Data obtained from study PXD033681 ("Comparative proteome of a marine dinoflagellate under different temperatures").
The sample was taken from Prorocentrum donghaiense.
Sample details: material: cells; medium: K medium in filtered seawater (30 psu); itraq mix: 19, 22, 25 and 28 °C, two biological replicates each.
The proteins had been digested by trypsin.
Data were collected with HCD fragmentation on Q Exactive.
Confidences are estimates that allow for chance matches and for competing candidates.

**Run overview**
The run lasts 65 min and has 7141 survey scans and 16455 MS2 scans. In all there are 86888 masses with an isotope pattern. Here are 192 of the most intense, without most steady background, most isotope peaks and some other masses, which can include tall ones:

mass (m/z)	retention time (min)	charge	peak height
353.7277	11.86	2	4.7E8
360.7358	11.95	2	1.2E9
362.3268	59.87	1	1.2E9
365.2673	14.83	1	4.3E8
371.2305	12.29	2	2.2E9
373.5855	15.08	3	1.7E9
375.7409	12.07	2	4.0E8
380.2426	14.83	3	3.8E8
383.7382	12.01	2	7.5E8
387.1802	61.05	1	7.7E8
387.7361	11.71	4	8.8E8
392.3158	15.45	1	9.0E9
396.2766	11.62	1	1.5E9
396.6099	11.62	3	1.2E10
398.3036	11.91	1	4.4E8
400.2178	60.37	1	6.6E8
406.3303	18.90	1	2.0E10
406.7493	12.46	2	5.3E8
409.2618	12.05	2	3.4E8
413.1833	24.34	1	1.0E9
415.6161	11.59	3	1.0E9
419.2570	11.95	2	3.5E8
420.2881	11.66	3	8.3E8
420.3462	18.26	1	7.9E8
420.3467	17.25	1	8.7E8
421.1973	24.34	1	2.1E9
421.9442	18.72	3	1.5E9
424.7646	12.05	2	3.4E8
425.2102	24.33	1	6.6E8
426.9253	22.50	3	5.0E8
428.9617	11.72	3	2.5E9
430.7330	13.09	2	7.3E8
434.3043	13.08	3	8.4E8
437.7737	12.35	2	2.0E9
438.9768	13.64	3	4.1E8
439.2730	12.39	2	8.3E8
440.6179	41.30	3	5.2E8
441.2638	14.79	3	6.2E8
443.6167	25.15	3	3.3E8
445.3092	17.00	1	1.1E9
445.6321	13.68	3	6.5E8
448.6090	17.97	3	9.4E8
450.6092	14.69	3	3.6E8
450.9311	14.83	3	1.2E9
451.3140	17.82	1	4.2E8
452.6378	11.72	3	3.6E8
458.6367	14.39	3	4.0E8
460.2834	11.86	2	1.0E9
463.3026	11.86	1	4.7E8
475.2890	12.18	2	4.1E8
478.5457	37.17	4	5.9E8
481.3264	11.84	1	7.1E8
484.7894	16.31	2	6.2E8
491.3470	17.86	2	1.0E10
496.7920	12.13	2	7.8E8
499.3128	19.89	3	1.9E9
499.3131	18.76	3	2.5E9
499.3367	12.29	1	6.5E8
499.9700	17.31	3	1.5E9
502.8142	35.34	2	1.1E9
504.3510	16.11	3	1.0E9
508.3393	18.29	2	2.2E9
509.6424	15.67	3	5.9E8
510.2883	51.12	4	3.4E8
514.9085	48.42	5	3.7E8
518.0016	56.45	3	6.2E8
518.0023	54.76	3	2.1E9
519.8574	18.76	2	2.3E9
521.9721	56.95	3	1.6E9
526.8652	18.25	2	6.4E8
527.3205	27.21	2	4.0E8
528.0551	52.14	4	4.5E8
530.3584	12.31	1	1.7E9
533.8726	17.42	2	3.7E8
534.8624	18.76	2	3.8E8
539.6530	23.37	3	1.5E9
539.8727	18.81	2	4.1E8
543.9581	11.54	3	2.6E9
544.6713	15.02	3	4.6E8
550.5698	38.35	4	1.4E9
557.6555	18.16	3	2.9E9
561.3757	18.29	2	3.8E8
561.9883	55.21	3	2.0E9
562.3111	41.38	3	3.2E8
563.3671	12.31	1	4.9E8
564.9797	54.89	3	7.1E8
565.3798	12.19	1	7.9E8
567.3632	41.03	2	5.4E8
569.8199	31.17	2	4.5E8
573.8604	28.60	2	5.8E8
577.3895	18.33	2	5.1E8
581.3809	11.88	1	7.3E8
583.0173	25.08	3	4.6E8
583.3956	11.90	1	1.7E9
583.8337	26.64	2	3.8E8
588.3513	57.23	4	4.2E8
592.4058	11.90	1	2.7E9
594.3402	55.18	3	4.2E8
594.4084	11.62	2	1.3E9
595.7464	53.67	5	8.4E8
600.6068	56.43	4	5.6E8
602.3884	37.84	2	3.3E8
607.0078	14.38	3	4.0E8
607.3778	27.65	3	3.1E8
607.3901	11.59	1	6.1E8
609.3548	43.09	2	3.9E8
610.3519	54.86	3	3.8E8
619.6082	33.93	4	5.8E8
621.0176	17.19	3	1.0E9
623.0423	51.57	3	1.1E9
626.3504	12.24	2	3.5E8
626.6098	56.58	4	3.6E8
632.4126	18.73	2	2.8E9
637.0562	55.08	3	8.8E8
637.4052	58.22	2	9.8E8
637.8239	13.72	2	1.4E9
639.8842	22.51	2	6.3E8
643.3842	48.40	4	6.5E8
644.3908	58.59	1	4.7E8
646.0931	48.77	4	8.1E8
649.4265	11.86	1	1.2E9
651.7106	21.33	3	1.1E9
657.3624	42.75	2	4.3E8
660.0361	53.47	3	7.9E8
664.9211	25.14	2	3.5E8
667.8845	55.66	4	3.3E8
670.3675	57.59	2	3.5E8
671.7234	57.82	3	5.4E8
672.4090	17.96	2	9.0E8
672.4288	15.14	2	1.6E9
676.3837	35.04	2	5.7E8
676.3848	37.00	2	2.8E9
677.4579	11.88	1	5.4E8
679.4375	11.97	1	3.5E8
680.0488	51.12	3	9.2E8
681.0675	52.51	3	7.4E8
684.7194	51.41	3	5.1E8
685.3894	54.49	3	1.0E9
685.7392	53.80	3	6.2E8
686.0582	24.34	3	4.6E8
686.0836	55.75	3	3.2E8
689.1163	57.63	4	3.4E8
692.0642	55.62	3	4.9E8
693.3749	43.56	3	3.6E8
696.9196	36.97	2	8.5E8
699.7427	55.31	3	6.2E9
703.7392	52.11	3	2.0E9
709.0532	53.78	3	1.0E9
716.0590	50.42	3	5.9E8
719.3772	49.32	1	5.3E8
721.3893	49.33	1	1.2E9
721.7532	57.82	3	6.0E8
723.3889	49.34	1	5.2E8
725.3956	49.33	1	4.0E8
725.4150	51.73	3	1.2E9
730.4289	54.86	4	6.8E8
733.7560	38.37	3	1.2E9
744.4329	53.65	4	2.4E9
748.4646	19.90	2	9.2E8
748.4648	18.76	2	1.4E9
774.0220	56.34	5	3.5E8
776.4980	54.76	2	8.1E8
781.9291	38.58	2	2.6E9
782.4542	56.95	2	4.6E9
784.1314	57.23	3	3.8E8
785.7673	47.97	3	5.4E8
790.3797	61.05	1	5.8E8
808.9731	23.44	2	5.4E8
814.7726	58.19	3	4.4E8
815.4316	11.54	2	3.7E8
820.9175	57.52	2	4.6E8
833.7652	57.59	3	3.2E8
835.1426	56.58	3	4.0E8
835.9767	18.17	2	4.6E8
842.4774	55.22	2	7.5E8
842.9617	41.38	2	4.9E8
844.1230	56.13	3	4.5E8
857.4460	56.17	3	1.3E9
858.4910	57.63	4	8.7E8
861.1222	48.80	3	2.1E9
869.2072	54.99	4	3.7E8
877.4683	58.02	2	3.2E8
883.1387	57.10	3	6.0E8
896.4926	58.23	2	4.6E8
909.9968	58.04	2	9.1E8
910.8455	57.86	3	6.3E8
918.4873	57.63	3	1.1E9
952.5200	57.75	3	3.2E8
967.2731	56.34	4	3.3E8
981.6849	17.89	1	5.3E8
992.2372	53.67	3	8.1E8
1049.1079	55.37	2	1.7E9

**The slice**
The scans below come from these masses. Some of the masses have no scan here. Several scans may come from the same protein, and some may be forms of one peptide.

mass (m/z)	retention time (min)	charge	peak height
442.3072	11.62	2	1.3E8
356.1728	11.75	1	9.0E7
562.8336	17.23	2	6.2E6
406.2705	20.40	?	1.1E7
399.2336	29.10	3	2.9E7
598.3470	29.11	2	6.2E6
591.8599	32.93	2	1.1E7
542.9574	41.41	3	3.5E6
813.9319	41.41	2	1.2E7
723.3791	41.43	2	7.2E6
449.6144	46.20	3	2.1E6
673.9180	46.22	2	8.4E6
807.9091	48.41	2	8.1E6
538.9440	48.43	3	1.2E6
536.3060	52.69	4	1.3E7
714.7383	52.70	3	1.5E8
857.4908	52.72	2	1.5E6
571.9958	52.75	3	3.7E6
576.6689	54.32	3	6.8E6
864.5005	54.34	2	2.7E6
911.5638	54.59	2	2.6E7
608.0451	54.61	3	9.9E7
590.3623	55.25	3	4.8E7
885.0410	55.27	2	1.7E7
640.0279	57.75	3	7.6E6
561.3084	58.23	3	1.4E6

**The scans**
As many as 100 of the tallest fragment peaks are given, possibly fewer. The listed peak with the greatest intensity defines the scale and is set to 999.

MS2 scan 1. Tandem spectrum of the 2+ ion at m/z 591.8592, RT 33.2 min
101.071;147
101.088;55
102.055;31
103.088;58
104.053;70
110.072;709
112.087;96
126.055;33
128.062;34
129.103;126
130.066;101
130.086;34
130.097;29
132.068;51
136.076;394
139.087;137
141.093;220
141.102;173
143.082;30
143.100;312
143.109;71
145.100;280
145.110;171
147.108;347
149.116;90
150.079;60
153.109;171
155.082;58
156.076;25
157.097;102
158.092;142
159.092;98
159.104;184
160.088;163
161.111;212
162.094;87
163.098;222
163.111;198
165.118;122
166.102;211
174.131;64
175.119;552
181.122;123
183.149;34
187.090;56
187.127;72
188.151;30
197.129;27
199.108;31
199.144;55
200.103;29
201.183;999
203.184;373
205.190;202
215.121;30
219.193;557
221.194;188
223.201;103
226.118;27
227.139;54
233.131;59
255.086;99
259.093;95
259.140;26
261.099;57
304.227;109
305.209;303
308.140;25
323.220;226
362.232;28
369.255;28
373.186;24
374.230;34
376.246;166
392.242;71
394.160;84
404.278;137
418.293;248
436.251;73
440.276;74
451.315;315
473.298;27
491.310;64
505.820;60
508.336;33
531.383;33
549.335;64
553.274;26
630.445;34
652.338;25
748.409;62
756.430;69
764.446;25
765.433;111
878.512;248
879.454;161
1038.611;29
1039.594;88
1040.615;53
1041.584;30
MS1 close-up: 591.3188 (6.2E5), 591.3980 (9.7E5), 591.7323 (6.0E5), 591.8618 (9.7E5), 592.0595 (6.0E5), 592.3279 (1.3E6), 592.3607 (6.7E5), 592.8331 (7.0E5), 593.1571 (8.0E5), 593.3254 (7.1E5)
Candidates, best first: no reliable match

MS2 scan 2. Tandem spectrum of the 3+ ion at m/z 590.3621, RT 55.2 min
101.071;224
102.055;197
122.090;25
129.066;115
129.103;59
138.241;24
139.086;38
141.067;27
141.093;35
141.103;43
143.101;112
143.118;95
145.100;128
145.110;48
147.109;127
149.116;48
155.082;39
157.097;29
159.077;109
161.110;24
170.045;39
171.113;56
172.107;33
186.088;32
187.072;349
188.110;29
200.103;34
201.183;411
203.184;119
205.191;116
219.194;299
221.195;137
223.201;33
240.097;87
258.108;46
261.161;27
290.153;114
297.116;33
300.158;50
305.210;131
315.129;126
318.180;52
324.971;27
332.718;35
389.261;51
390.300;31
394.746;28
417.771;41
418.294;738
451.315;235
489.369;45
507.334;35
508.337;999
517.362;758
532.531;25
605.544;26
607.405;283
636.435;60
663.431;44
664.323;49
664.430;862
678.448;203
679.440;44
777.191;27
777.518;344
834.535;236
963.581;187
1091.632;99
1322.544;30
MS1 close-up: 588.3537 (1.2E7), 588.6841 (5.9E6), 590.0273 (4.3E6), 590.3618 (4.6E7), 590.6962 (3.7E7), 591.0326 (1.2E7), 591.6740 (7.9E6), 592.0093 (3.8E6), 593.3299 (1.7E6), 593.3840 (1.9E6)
Candidates, best first:
  (itraq8)-LVFLGEQAVGK(itraq8) (prob. 99%)
Protein: Uncharacterized protein (PCOR1329_LOCUS39044, A0ABN9TH65, Prorocentrum cordatum)
Peak identities: 101.071 (imm Q); 102.055 (imm E); 129.103 (int. VG-CO); 143.118 (int. LG-CO); 157.097 (int. VG); 159.077 (int. GE-CO); 171.113 (int. LG); 172.107 (int. QA-CO); 187.072 (int. GE); 200.103 (int. QA); 240.097 (int. EQ-H2O); 258.108 (int. EQ); 261.161 (int. FL); 297.116 (int. GEQ-H2O); 305.210 (cleaved tag); 315.129 (int. GEQ); 318.180 (int. FLG); 390.300 (a1); 418.294 (b1); 451.315 (y1); 489.369 (a2); 508.337 (y2); 517.362 (b2); 607.405 (y3); 636.435 (a3); 664.430 (b3); 678.448 (y4); 777.518 (b4); 834.535 (b5); 963.581 (b6); 1091.632 (b7)

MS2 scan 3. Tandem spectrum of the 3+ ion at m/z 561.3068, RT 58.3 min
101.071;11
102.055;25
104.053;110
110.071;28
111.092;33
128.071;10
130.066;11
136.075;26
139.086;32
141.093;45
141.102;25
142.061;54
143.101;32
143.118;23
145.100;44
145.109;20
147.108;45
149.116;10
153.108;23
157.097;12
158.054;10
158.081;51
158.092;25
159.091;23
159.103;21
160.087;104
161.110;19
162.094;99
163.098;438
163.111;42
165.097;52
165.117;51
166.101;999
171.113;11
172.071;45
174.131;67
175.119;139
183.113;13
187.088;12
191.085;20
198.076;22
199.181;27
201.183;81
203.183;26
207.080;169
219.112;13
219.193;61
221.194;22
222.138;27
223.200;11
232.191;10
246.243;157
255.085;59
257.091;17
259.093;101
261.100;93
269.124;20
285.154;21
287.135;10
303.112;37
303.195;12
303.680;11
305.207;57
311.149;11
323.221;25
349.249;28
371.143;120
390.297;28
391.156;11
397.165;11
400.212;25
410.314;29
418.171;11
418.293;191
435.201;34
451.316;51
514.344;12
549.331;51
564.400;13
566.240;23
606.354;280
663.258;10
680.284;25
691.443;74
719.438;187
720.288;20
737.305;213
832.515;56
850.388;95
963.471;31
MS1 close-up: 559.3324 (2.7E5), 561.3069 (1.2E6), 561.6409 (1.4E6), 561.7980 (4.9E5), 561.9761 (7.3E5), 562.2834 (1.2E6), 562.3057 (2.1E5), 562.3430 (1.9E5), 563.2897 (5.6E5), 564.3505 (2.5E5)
Candidates, best first:
  (itraq8)-LMGLLIGNMMER (prob. 99%)
Protein: TauD/TfdA-like domain-containing protein (PCOR1329_LOCUS23053, A0ABN9RXU5, Prorocentrum cordatum)
Peak identities: 102.055 (imm E); 104.053 (imm M); 158.092 (y1-NH3); 175.119 (y1); 285.154 (int. IGN); 287.135 (y2-NH3); 303.112 (int. GNM); 390.297 (a1); 418.171 (y3-NH3); 418.293 (b1); 435.201 (y3); 549.331 (b2); 566.240 (y4); 606.354 (b3); 663.258 (y5-NH3); 680.284 (y5); 691.443 (a4); 719.438 (b4); 720.288 (y6-NH3); 737.305 (y6); 832.515 (b5); 850.388 (y7); 963.471 (y8)

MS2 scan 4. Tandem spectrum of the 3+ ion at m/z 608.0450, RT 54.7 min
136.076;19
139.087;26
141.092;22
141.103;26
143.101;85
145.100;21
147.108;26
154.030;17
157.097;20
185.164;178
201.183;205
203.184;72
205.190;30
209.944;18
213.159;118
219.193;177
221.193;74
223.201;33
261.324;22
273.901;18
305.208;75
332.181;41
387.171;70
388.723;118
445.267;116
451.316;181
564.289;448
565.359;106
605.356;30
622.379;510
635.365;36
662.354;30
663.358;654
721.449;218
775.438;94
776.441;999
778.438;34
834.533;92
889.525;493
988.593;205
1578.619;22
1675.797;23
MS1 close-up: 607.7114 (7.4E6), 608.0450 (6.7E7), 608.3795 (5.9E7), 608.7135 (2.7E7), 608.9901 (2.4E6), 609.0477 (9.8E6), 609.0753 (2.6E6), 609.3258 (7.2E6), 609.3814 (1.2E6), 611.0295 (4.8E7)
Candidates, best first:
  (itraq8)-GTDVVIVLVGNK(itraq8) (prob. 99%)
Protein: Uncharacterized protein (PCOR1329_LOCUS39044, A0ABN9TH65, Prorocentrum cordatum)
Peak identities: 157.097 (int. VG); 185.164 (int. VI-CO); 213.159 (int. VI); 445.267 (b2-H2O); 451.316 (y1); 565.359 (y2); 605.356 (y3-NH3); 622.379 (y3); 721.449 (y4); 776.441 (b5); 834.533 (y5); 889.525 (b6); 988.593 (b7)

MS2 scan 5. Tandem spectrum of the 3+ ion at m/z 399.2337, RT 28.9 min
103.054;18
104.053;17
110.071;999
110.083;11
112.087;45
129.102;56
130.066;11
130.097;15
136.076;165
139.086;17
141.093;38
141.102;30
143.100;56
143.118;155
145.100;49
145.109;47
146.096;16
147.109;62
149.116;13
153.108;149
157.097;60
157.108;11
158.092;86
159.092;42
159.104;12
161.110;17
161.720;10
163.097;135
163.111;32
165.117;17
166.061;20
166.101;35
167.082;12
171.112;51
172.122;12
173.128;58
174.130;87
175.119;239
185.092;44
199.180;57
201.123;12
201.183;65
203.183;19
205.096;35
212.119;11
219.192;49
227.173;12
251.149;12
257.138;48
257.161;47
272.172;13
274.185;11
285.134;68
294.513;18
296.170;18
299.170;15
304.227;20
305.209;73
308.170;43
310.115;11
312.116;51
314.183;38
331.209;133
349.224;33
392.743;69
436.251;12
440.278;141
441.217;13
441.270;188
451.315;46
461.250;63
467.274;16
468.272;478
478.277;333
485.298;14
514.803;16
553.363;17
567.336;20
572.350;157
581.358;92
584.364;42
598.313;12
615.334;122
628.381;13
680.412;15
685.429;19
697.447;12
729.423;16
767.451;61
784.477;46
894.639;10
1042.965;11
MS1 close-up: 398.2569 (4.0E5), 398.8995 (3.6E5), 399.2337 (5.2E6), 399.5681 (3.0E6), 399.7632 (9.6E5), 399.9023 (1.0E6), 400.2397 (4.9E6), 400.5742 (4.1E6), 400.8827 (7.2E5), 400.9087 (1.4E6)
Candidates, best first:
  (itraq8)-YIHFGVR (prob. 99%)
Protein: Transketolase-like pyrimidine-binding domain-containing protein (PCOR1329_LOCUS22205, A0ABN9RN29, Prorocentrum cordatum)
Peak identities: 110.071 (imm H); 112.087 (imm R-NH3); 129.102 (int. GV-CO); 136.076 (imm Y); 157.097 (int. GV); 157.108 (y1-H2O); 158.092 (y1-NH3); 175.119 (y1); 205.096 (int. FG); 251.149 (int. IH); 257.138 (int. HF-CO); 257.161 (y2-NH3); 274.185 (y2); 285.134 (int. HF); 308.170 (y5++); 314.183 (y3-NH3); 331.209 (y3); 440.278 (a1); 461.250 (y4-NH3); 468.272 (b1); 478.277 (y4); 553.363 (a2); 581.358 (b2); 598.313 (y5-NH3); 615.334 (y5)

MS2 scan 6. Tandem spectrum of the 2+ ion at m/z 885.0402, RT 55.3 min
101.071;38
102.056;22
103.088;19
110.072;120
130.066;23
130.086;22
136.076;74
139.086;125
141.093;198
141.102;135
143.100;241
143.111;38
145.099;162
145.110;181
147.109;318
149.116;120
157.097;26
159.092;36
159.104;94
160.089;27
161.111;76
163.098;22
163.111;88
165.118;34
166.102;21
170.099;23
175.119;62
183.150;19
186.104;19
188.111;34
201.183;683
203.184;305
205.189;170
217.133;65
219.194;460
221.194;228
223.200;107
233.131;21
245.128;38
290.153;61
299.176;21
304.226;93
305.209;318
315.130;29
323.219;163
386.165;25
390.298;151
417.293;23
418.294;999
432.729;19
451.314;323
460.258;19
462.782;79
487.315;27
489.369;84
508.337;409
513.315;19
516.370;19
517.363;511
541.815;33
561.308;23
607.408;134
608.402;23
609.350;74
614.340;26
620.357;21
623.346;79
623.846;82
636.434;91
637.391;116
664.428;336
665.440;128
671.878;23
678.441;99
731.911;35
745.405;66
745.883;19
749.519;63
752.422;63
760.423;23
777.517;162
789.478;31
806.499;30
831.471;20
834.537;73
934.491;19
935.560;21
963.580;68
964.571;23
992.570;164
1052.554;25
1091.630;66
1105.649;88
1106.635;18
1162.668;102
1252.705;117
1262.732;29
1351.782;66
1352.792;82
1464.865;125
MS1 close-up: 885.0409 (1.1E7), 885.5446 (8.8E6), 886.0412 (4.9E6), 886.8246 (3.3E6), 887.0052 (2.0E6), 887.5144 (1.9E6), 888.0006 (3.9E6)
Same neutral mass as scan 2, at another charge and at about the same time. The peaks in common include that scan's b4, b5, b6, b7, y1, y2, y3 and y4.
Candidates, best first:
  (itraq8)-LVFLGEQAVGK(itraq8) (prob. 99%)
Protein: Uncharacterized protein (PCOR1329_LOCUS39044, A0ABN9TH65, Prorocentrum cordatum)
Peak identities: 101.071 (imm Q); 102.056 (imm E); 305.209 (cleaved tag); 315.130 (int. GEQ); 386.165 (int. GEQA); 390.298 (a1); 418.294 (b1); 451.314 (y1); 489.369 (a2); 508.337 (y2); 517.363 (b2); 607.408 (y3); 636.434 (a3); 664.428 (b3); 678.441 (y4); 749.519 (a4); 777.517 (b4); 789.478 (y5-NH3); 806.499 (y5); 834.537 (b5); 935.560 (y6); 963.580 (b6); 992.570 (y7); 1091.630 (b7); 1105.649 (y8); 1162.668 (b8); 1252.705 (y9); 1351.782 (y10); 1352.792 (y10 iso1)

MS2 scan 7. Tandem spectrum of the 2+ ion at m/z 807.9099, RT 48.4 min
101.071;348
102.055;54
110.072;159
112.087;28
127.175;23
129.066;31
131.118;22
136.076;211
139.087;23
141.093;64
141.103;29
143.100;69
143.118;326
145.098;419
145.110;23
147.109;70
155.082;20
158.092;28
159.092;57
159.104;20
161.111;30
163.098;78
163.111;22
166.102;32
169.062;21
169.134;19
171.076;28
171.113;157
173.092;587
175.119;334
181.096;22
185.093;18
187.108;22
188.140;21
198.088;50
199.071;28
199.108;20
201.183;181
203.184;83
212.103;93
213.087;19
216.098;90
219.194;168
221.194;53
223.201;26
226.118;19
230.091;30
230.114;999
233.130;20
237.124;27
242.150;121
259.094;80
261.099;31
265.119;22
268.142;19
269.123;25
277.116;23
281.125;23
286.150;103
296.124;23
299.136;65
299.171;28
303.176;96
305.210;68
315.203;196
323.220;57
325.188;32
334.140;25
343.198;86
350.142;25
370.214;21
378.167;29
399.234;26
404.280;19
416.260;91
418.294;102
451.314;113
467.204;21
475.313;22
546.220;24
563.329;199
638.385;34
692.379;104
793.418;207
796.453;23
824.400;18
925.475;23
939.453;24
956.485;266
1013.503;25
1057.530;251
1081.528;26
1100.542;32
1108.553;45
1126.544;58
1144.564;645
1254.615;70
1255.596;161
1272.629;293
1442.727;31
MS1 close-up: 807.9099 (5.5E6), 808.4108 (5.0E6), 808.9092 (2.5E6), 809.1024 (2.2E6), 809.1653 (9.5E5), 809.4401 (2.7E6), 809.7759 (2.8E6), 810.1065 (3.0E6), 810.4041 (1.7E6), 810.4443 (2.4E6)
Candidates, best first:
  TAGLQSTYTEFLQR (prob. 99%)
Protein: Protein transport protein SEC24 (PCOR1329_LOCUS40085, A0ABN9TKW0, Prorocentrum cordatum)
Peak identities: 101.071 (imm Q); 102.055 (imm E); 112.087 (imm R-NH3); 129.066 (int. AG); 136.076 (imm Y); 143.118 (int. GL-CO); 145.098 (a2); 155.082 (b2-H2O); 158.092 (y1-NH3); 171.113 (int. GL); 173.092 (b2); 175.119 (y1); 198.088 (int. QS-H2O); 212.103 (b3-H2O); 216.098 (int. QS); 230.114 (b3); 237.124 (int. TY-CO); 242.150 (int. LQ); 265.119 (int. TY); 277.116 (int. EF); 286.150 (y2-NH3); 299.171 (int. GLQ); 303.176 (y2); 315.203 (a4); 325.188 (b4-H2O); 343.198 (b4); 378.167 (int. TEF); 399.234 (y3-NH3); 416.260 (y3); 563.329 (y4); 692.379 (y5); 793.418 (y6); 939.453 (y7-NH3); 956.485 (y7); 1057.530 (y8); 1126.544 (y9-H2O); 1144.564 (y9); 1254.615 (y10-H2O); 1255.596 (y10-NH3); 1272.629 (y10); 1442.727 (y12)

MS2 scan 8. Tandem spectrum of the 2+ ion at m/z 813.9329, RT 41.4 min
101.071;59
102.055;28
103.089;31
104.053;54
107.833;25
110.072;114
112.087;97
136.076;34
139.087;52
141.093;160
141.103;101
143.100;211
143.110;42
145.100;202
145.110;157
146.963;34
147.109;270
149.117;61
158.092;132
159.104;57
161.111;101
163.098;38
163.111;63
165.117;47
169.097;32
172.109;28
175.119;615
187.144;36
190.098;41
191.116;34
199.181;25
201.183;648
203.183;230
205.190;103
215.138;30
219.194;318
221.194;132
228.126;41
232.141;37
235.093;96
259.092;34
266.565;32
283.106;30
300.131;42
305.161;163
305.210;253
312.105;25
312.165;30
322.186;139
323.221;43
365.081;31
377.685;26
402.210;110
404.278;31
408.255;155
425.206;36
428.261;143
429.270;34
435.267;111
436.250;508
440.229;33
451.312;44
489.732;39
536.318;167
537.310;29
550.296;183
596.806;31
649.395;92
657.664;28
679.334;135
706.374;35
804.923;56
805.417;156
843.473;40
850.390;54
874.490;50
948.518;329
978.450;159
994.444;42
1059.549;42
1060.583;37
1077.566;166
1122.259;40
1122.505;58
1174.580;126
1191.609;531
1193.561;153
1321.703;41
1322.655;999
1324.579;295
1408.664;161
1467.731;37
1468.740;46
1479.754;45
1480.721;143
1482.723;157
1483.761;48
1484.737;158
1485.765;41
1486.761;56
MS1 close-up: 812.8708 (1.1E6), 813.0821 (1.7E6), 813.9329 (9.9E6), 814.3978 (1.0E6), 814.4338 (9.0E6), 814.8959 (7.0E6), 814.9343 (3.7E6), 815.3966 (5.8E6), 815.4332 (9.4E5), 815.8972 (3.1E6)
Candidates, best first:
  (itraq8)-MNEGNQITIFR (prob. 98%)
Protein: Eukaryotic translation initiation factor 2A (PCOR1329_LOCUS59805, A0ABN9VQ64, Prorocentrum cordatum)
Peak identities: 101.071 (imm Q); 102.055 (imm E); 104.053 (imm M); 112.087 (imm R-NH3); 158.092 (y1-NH3); 175.119 (y1); 305.161 (y2-NH3); 305.210 (cleaved tag); 322.186 (y2); 408.255 (a1); 435.267 (y3); 436.250 (b1); 536.318 (y4); 550.296 (b2); 649.395 (y5); 679.334 (b3); 804.923 (precursor-H2O++); 805.417 (precursor-NH3++); 850.390 (b5); 874.490 (y7-NH3); 948.518 (y8); 978.450 (b6); 1059.549 (y9-H2O); 1077.566 (y9); 1174.580 (b8-H2O); 1191.609 (y10)

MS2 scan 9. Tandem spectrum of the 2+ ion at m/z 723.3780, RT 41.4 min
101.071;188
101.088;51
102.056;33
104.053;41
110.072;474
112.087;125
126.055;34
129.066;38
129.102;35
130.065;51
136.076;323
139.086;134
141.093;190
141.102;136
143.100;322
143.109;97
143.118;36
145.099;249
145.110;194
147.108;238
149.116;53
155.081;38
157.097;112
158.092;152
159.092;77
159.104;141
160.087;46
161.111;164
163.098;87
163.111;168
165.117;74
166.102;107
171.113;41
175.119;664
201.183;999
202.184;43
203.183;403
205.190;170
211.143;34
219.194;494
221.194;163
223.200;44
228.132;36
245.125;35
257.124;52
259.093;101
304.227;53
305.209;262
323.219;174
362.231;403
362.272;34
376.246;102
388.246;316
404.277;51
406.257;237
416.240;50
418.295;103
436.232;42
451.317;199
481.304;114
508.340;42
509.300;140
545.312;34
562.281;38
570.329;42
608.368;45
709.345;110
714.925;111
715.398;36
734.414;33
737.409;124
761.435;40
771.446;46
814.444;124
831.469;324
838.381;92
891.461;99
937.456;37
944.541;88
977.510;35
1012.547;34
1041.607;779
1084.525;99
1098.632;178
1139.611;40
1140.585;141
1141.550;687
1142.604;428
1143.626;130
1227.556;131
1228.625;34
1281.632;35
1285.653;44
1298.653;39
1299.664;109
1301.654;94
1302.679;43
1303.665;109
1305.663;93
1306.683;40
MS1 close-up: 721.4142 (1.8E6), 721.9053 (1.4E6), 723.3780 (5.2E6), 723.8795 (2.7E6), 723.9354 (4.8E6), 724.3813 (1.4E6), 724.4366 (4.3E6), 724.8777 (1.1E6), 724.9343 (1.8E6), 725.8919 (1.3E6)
Candidates, best first:
  (itraq8)-GFVEFQQMR (prob. 99%)
Protein: Uncharacterized protein (PCOR1329_LOCUS6389, A0ABN9PVJ5, Prorocentrum cordatum)
Peak identities: 101.071 (imm Q); 102.056 (imm E); 104.053 (imm M); 112.087 (imm R-NH3); 158.092 (y1-NH3); 175.119 (y1); 305.209 (cleaved tag); 362.231 (b1); 481.304 (a2); 509.300 (b2); 562.281 (y4); 608.368 (b3); 709.345 (y5); 737.409 (b4); 838.381 (y6); 937.456 (y7); 1012.547 (b6); 1084.525 (y8); 1140.585 (b7)

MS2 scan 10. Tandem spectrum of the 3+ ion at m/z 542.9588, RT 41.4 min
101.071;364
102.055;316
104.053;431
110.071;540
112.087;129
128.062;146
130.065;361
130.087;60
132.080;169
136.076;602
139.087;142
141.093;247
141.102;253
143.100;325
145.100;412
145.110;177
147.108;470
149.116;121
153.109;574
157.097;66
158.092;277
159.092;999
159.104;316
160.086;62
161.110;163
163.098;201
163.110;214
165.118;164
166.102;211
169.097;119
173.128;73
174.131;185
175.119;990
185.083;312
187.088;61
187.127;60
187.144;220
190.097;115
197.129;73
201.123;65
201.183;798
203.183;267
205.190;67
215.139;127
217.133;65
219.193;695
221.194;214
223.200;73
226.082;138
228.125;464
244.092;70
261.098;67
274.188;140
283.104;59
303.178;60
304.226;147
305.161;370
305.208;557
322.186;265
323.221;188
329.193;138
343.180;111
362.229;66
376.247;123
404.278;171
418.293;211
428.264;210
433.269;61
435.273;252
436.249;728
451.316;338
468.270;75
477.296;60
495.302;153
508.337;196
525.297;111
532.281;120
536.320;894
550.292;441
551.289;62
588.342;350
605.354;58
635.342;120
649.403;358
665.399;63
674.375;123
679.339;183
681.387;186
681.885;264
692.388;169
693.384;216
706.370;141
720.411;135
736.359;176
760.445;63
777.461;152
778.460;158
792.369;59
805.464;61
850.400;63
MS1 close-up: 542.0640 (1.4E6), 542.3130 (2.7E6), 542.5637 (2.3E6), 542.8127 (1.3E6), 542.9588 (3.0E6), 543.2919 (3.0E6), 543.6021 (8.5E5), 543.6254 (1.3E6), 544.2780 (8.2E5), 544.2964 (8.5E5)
Same neutral mass as scan 8, at another charge and at about the same time. Recurring here: that scan's b2, b3, b5, y1, y2, y3, y4 and y5.
Candidates, best first:
  (itraq8)-MNEGNQITIFR (prob. 99%)
Protein: Eukaryotic translation initiation factor 2A (PCOR1329_LOCUS59805, A0ABN9VQ64, Prorocentrum cordatum)
Peak identities: 101.071 (imm Q); 102.055 (imm E); 104.053 (imm M); 112.087 (imm R-NH3); 158.092 (y1-NH3); 175.119 (y1); 305.161 (y2-NH3); 322.186 (y2); 435.273 (y3); 436.249 (b1); 532.281 (b2-H2O); 536.320 (y4); 550.292 (b2); 649.403 (y5); 679.339 (b3); 736.359 (b4); 777.461 (y6); 850.400 (b5)

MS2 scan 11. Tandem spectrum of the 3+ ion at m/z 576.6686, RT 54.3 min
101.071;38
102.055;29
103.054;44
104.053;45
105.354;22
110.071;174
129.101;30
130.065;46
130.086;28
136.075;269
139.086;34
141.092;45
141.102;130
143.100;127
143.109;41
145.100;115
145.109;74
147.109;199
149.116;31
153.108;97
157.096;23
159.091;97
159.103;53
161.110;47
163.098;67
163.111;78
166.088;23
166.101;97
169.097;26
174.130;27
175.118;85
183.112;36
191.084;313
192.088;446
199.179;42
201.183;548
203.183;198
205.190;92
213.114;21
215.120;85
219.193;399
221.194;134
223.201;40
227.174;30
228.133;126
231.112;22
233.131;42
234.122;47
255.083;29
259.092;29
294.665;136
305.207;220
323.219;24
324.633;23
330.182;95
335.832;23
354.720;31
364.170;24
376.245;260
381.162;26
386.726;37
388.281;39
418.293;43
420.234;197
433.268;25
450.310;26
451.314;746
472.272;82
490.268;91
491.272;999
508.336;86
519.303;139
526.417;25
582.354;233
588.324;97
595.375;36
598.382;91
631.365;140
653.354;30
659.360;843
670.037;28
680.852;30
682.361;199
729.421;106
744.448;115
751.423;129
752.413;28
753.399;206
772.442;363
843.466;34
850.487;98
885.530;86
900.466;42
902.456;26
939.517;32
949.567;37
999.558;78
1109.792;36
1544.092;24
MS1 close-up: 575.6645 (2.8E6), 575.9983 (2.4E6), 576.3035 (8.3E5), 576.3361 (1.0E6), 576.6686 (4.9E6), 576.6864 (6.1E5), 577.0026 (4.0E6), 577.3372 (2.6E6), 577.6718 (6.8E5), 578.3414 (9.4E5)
Candidates, best first:
  (itraq8)-ADPAILNFMK(itraq8) (prob. 99%)
Protein: Uncharacterized protein (PCOR1329_LOCUS84160, A0ABN9YAU3, Prorocentrum cordatum)
Peak identities: 104.053 (imm M); 305.207 (cleaved tag); 376.245 (b1); 451.314 (y1); 491.272 (b2); 582.354 (y2); 588.324 (b3); 631.365 (a4); 659.360 (b4); 729.421 (y3); 744.448 (a5); 772.442 (b5); 843.466 (y4); 885.530 (b6); 939.517 (y5-NH3)

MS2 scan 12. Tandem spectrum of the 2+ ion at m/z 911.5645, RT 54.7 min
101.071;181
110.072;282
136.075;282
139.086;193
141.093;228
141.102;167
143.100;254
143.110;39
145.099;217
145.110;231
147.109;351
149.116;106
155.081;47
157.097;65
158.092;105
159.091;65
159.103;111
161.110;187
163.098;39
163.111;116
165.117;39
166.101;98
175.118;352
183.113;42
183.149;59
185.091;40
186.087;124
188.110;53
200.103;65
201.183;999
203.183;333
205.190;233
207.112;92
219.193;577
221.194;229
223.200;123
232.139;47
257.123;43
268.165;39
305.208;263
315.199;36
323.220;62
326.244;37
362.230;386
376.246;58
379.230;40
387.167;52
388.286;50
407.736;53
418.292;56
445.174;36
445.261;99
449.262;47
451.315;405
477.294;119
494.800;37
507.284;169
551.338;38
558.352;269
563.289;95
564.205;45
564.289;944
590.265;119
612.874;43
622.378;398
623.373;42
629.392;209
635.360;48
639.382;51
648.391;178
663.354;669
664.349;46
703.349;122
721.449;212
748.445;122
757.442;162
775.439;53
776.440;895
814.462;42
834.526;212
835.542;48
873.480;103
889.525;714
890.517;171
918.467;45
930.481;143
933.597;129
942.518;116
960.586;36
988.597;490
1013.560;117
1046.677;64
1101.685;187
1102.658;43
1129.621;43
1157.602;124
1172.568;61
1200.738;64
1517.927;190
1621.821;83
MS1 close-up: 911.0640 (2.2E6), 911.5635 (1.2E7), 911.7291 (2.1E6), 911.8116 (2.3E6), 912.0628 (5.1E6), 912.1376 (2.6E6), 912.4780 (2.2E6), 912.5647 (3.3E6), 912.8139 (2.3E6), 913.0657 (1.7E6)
The same neutral mass as scan 4, in a different charge state and at about the same time. Recurring here: that scan's b5, b6, b7, y1, y3, y4 and y5.
Candidates, best first:
  (itraq8)-GTDVVIVLVGNK(itraq8) (prob. 99%)
Protein: Uncharacterized protein (PCOR1329_LOCUS39044, A0ABN9TH65, Prorocentrum cordatum)
Peak identities: 326.244 (int. IVL); 362.230 (b1); 445.261 (b2-H2O); 451.315 (y1); 622.378 (y3); 721.449 (y4); 748.445 (a5); 776.440 (b5); 834.526 (y5); 889.525 (b6); 933.597 (y6); 988.597 (b7); 1046.677 (y7); 1101.685 (b8); 1200.738 (b9)

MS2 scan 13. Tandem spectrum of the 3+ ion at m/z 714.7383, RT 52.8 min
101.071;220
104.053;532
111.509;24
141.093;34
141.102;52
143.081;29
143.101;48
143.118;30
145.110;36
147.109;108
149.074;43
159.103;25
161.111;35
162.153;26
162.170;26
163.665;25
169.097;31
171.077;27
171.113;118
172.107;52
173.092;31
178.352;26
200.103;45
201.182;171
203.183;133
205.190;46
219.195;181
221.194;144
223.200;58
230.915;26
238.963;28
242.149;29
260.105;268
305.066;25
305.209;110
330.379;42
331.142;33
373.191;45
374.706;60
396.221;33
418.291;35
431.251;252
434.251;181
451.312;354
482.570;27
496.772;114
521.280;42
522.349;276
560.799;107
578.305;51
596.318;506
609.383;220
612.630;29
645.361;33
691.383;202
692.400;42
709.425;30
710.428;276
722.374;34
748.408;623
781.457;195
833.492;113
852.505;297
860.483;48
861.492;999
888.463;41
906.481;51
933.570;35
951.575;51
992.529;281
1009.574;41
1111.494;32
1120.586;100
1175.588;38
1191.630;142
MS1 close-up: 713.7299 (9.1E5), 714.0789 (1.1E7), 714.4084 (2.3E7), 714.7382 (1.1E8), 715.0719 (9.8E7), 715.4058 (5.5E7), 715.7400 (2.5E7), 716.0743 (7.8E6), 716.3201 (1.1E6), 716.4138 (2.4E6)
Candidates, best first:
  (itraq8)-ESGLGLM(ox)QAVANSLK(itraq8) (prob. 99%)
Protein: Thioredoxin domain-containing protein (PCOR1329_LOCUS47370, A0ABN9UCN9, Prorocentrum cordatum)
Peak identities: 101.071 (imm Q); 104.053 (imm M); 242.149 (int. AVA); 305.209 (cleaved tag); 434.251 (b1); 451.312 (y1); 521.280 (b2); 578.305 (b3); 691.383 (b4); 748.408 (b5); 833.492 (a6); 861.492 (b6)

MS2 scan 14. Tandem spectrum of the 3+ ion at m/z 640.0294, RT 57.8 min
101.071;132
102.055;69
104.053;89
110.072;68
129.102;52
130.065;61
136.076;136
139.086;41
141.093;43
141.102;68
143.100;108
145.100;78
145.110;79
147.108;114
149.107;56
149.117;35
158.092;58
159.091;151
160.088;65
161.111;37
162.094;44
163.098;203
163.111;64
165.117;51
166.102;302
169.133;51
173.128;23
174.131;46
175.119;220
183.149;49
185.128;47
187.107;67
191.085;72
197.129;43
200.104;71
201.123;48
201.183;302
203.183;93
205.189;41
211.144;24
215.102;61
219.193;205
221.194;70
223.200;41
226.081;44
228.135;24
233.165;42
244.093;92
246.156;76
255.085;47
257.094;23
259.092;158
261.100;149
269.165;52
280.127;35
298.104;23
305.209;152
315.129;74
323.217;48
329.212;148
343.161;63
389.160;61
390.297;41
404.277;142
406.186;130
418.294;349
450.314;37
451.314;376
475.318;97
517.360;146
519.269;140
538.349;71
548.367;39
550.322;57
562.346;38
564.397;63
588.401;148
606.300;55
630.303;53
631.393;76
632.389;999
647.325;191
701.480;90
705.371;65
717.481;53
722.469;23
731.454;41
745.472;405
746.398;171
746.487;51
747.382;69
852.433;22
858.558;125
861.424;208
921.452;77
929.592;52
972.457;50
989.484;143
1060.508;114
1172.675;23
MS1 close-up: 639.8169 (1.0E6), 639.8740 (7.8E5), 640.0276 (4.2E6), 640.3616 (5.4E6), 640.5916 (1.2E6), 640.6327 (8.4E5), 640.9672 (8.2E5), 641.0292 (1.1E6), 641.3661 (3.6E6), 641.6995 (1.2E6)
Candidates, best first:
  (itraq8)-LVDILAQDVQLC(cam)AR (prob. 99%)
Protein: RNA-directed RNA polymerase (PCOR1329_LOCUS68692, A0ABN9WM88, Prorocentrum cordatum)
Peak identities: 101.071 (imm Q); 158.092 (y1-NH3); 175.119 (y1); 246.156 (y2); 305.209 (cleaved tag); 315.129 (int. AQD); 343.161 (int. QDV); 389.160 (y3-NH3); 390.297 (a1); 406.186 (y3); 418.294 (b1); 517.360 (b2); 519.269 (y4); 630.303 (y5-NH3); 632.389 (b3); 647.325 (y5); 717.481 (a4); 745.472 (b4); 746.398 (y6); 858.558 (b5); 861.424 (y7); 929.592 (b6); 972.457 (y8-NH3); 989.484 (y8); 1060.508 (y9); 1172.675 (b8)

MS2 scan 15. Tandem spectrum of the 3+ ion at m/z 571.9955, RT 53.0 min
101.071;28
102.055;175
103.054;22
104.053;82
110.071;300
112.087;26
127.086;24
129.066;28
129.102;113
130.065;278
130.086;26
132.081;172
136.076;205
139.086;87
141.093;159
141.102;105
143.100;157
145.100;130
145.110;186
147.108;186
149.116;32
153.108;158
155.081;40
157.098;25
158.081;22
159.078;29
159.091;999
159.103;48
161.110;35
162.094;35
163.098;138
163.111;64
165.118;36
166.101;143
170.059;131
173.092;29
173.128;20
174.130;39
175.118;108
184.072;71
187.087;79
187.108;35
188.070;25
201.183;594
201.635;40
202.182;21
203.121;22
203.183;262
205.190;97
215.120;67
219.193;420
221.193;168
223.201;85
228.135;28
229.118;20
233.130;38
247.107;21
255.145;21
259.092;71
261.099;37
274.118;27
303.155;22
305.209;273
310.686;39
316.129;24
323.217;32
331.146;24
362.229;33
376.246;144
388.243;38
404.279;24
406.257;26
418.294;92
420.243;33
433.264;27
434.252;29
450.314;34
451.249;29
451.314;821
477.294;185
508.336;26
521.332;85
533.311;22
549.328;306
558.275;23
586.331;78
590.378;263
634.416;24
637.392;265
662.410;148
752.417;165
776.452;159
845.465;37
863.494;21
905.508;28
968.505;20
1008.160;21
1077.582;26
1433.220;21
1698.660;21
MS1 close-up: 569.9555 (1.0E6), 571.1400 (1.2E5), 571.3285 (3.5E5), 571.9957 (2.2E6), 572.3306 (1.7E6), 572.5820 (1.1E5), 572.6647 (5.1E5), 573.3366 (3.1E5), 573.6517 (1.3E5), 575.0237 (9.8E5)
Candidates, best first:
  (itraq8)-TALWEATWK(itraq8) (prob. 85%)
Protein: Uncharacterized protein (PCOR1329_LOCUS49521, A0ABN9UNM2, Prorocentrum cordatum)
Peak identities: 102.055 (imm E); 159.091 (imm W); 305.209 (cleaved tag); 310.686 (y2-NH3++); 406.257 (b1); 451.314 (y1); 477.294 (b2); 590.378 (b3); 637.392 (y2); 776.452 (b4); 905.508 (b5); 1077.582 (b7)

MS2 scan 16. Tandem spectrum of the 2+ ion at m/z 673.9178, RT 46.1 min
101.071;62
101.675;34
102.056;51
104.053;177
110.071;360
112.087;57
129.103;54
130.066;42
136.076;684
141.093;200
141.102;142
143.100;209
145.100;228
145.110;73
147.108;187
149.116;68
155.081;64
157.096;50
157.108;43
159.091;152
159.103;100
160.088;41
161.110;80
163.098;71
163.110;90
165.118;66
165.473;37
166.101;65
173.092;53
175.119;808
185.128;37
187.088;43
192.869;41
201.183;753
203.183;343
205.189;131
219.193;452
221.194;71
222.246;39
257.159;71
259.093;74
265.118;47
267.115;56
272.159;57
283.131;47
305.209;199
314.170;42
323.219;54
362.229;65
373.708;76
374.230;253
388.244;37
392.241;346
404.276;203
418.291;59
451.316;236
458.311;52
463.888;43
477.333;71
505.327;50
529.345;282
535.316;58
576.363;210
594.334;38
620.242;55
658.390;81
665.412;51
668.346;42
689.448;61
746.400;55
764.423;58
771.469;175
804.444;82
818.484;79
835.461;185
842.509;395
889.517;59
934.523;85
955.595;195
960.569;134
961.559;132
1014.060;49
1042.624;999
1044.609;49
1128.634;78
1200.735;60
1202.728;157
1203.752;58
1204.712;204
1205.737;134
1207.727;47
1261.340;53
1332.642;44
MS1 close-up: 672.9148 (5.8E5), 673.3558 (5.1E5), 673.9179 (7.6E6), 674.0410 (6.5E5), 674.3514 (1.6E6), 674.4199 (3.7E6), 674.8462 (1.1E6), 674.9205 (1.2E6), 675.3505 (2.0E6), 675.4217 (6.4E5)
Candidates, best first:
  (itraq8)-SIAIEAAIVR (prob. 99%)
Protein: Cullin family profile domain-containing protein (PCOR1329_LOCUS2880, A0ABN9PH17, Prorocentrum cordatum)
Peak identities: 102.056 (imm E); 112.087 (imm R-NH3); 157.108 (y1-H2O); 175.119 (y1); 257.159 (y2-NH3); 305.209 (cleaved tag); 314.170 (int. AIE); 392.241 (b1); 458.311 (y4); 477.333 (a2); 505.327 (b2); 529.345 (y5); 576.363 (b3); 658.390 (y6); 665.412 (precursor-NH3++); 689.448 (b4); 771.469 (y7); 818.484 (b5); 842.509 (y8); 889.517 (b6); 955.595 (y9); 960.569 (b7)

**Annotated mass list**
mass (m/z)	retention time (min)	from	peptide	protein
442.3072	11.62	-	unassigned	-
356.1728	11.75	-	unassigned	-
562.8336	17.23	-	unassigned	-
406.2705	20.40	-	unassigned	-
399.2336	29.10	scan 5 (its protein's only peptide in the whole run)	(itraq8)-YIHFGVR	Transketolase-like pyrimidine-binding domain-containing protein (A0ABN9RN29) (rests on one peptide)
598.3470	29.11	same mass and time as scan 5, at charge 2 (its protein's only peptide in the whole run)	(itraq8)-YIHFGVR	Transketolase-like pyrimidine-binding domain-containing protein (A0ABN9RN29) (rests on one peptide)
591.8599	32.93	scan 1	unassigned	-
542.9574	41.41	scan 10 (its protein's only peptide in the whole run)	(itraq8)-MNEGNQITIFR	Eukaryotic translation initiation factor 2A (A0ABN9VQ64) (rests on one peptide)
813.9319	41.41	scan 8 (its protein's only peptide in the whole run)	(itraq8)-MNEGNQITIFR	Eukaryotic translation initiation factor 2A (A0ABN9VQ64) (rests on one peptide)
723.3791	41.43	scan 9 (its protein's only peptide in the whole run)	(itraq8)-GFVEFQQMR	Uncharacterized protein (A0ABN9PVJ5) (rests on one peptide)
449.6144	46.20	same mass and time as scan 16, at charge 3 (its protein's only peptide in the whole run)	(itraq8)-SIAIEAAIVR	Cullin family profile domain-containing protein (A0ABN9PH17) (rests on one peptide)
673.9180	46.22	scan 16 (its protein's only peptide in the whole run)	(itraq8)-SIAIEAAIVR	Cullin family profile domain-containing protein (A0ABN9PH17) (rests on one peptide)
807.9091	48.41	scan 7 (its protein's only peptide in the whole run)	TAGLQSTYTEFLQR	Protein transport protein SEC24 (A0ABN9TKW0) (rests on one peptide)
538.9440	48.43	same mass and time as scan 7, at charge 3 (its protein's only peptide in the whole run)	TAGLQSTYTEFLQR	Protein transport protein SEC24 (A0ABN9TKW0) (rests on one peptide)
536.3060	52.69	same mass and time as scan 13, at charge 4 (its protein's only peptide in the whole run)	(itraq8)-ESGLGLM(ox)QAVANSLK(itraq8)	Thioredoxin domain-containing protein (A0ABN9UCN9) (rests on one peptide)
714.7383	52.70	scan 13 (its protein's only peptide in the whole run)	(itraq8)-ESGLGLM(ox)QAVANSLK(itraq8)	Thioredoxin domain-containing protein (A0ABN9UCN9) (rests on one peptide)
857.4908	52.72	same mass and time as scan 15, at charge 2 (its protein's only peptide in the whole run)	(itraq8)-TALWEATWK(itraq8)	Uncharacterized protein (A0ABN9UNM2) (rests on one peptide)
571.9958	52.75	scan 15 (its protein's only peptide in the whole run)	(itraq8)-TALWEATWK(itraq8)	Uncharacterized protein (A0ABN9UNM2) (rests on one peptide)
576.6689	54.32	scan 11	(itraq8)-ADPAILNFMK(itraq8)	Uncharacterized protein (A0ABN9YAU3)
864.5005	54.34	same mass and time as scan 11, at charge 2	(itraq8)-ADPAILNFMK(itraq8)	Uncharacterized protein (A0ABN9YAU3)
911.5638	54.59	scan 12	(itraq8)-GTDVVIVLVGNK(itraq8)	Uncharacterized protein (A0ABN9TH65)
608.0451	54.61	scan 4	(itraq8)-GTDVVIVLVGNK(itraq8)	Uncharacterized protein (A0ABN9TH65)
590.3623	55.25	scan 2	(itraq8)-LVFLGEQAVGK(itraq8)	Uncharacterized protein (A0ABN9TH65)
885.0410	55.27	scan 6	(itraq8)-LVFLGEQAVGK(itraq8)	Uncharacterized protein (A0ABN9TH65)
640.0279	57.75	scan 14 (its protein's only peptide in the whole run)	(itraq8)-LVDILAQDVQLC(cam)AR	RNA-directed RNA polymerase (A0ABN9WM88) (rests on one peptide)
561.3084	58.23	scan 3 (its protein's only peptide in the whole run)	(itraq8)-LMGLLIGNMMER	TauD/TfdA-like domain-containing protein (A0ABN9RXU5) (rests on one peptide)

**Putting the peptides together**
- Scans 2, 4, 6 and 12: 2 peptides of Uncharacterized protein (PCOR1329_LOCUS39044, A0ABN9TH65, Prorocentrum cordatum). These scans cover residues 19-29 and 119-130 of its 211 residues.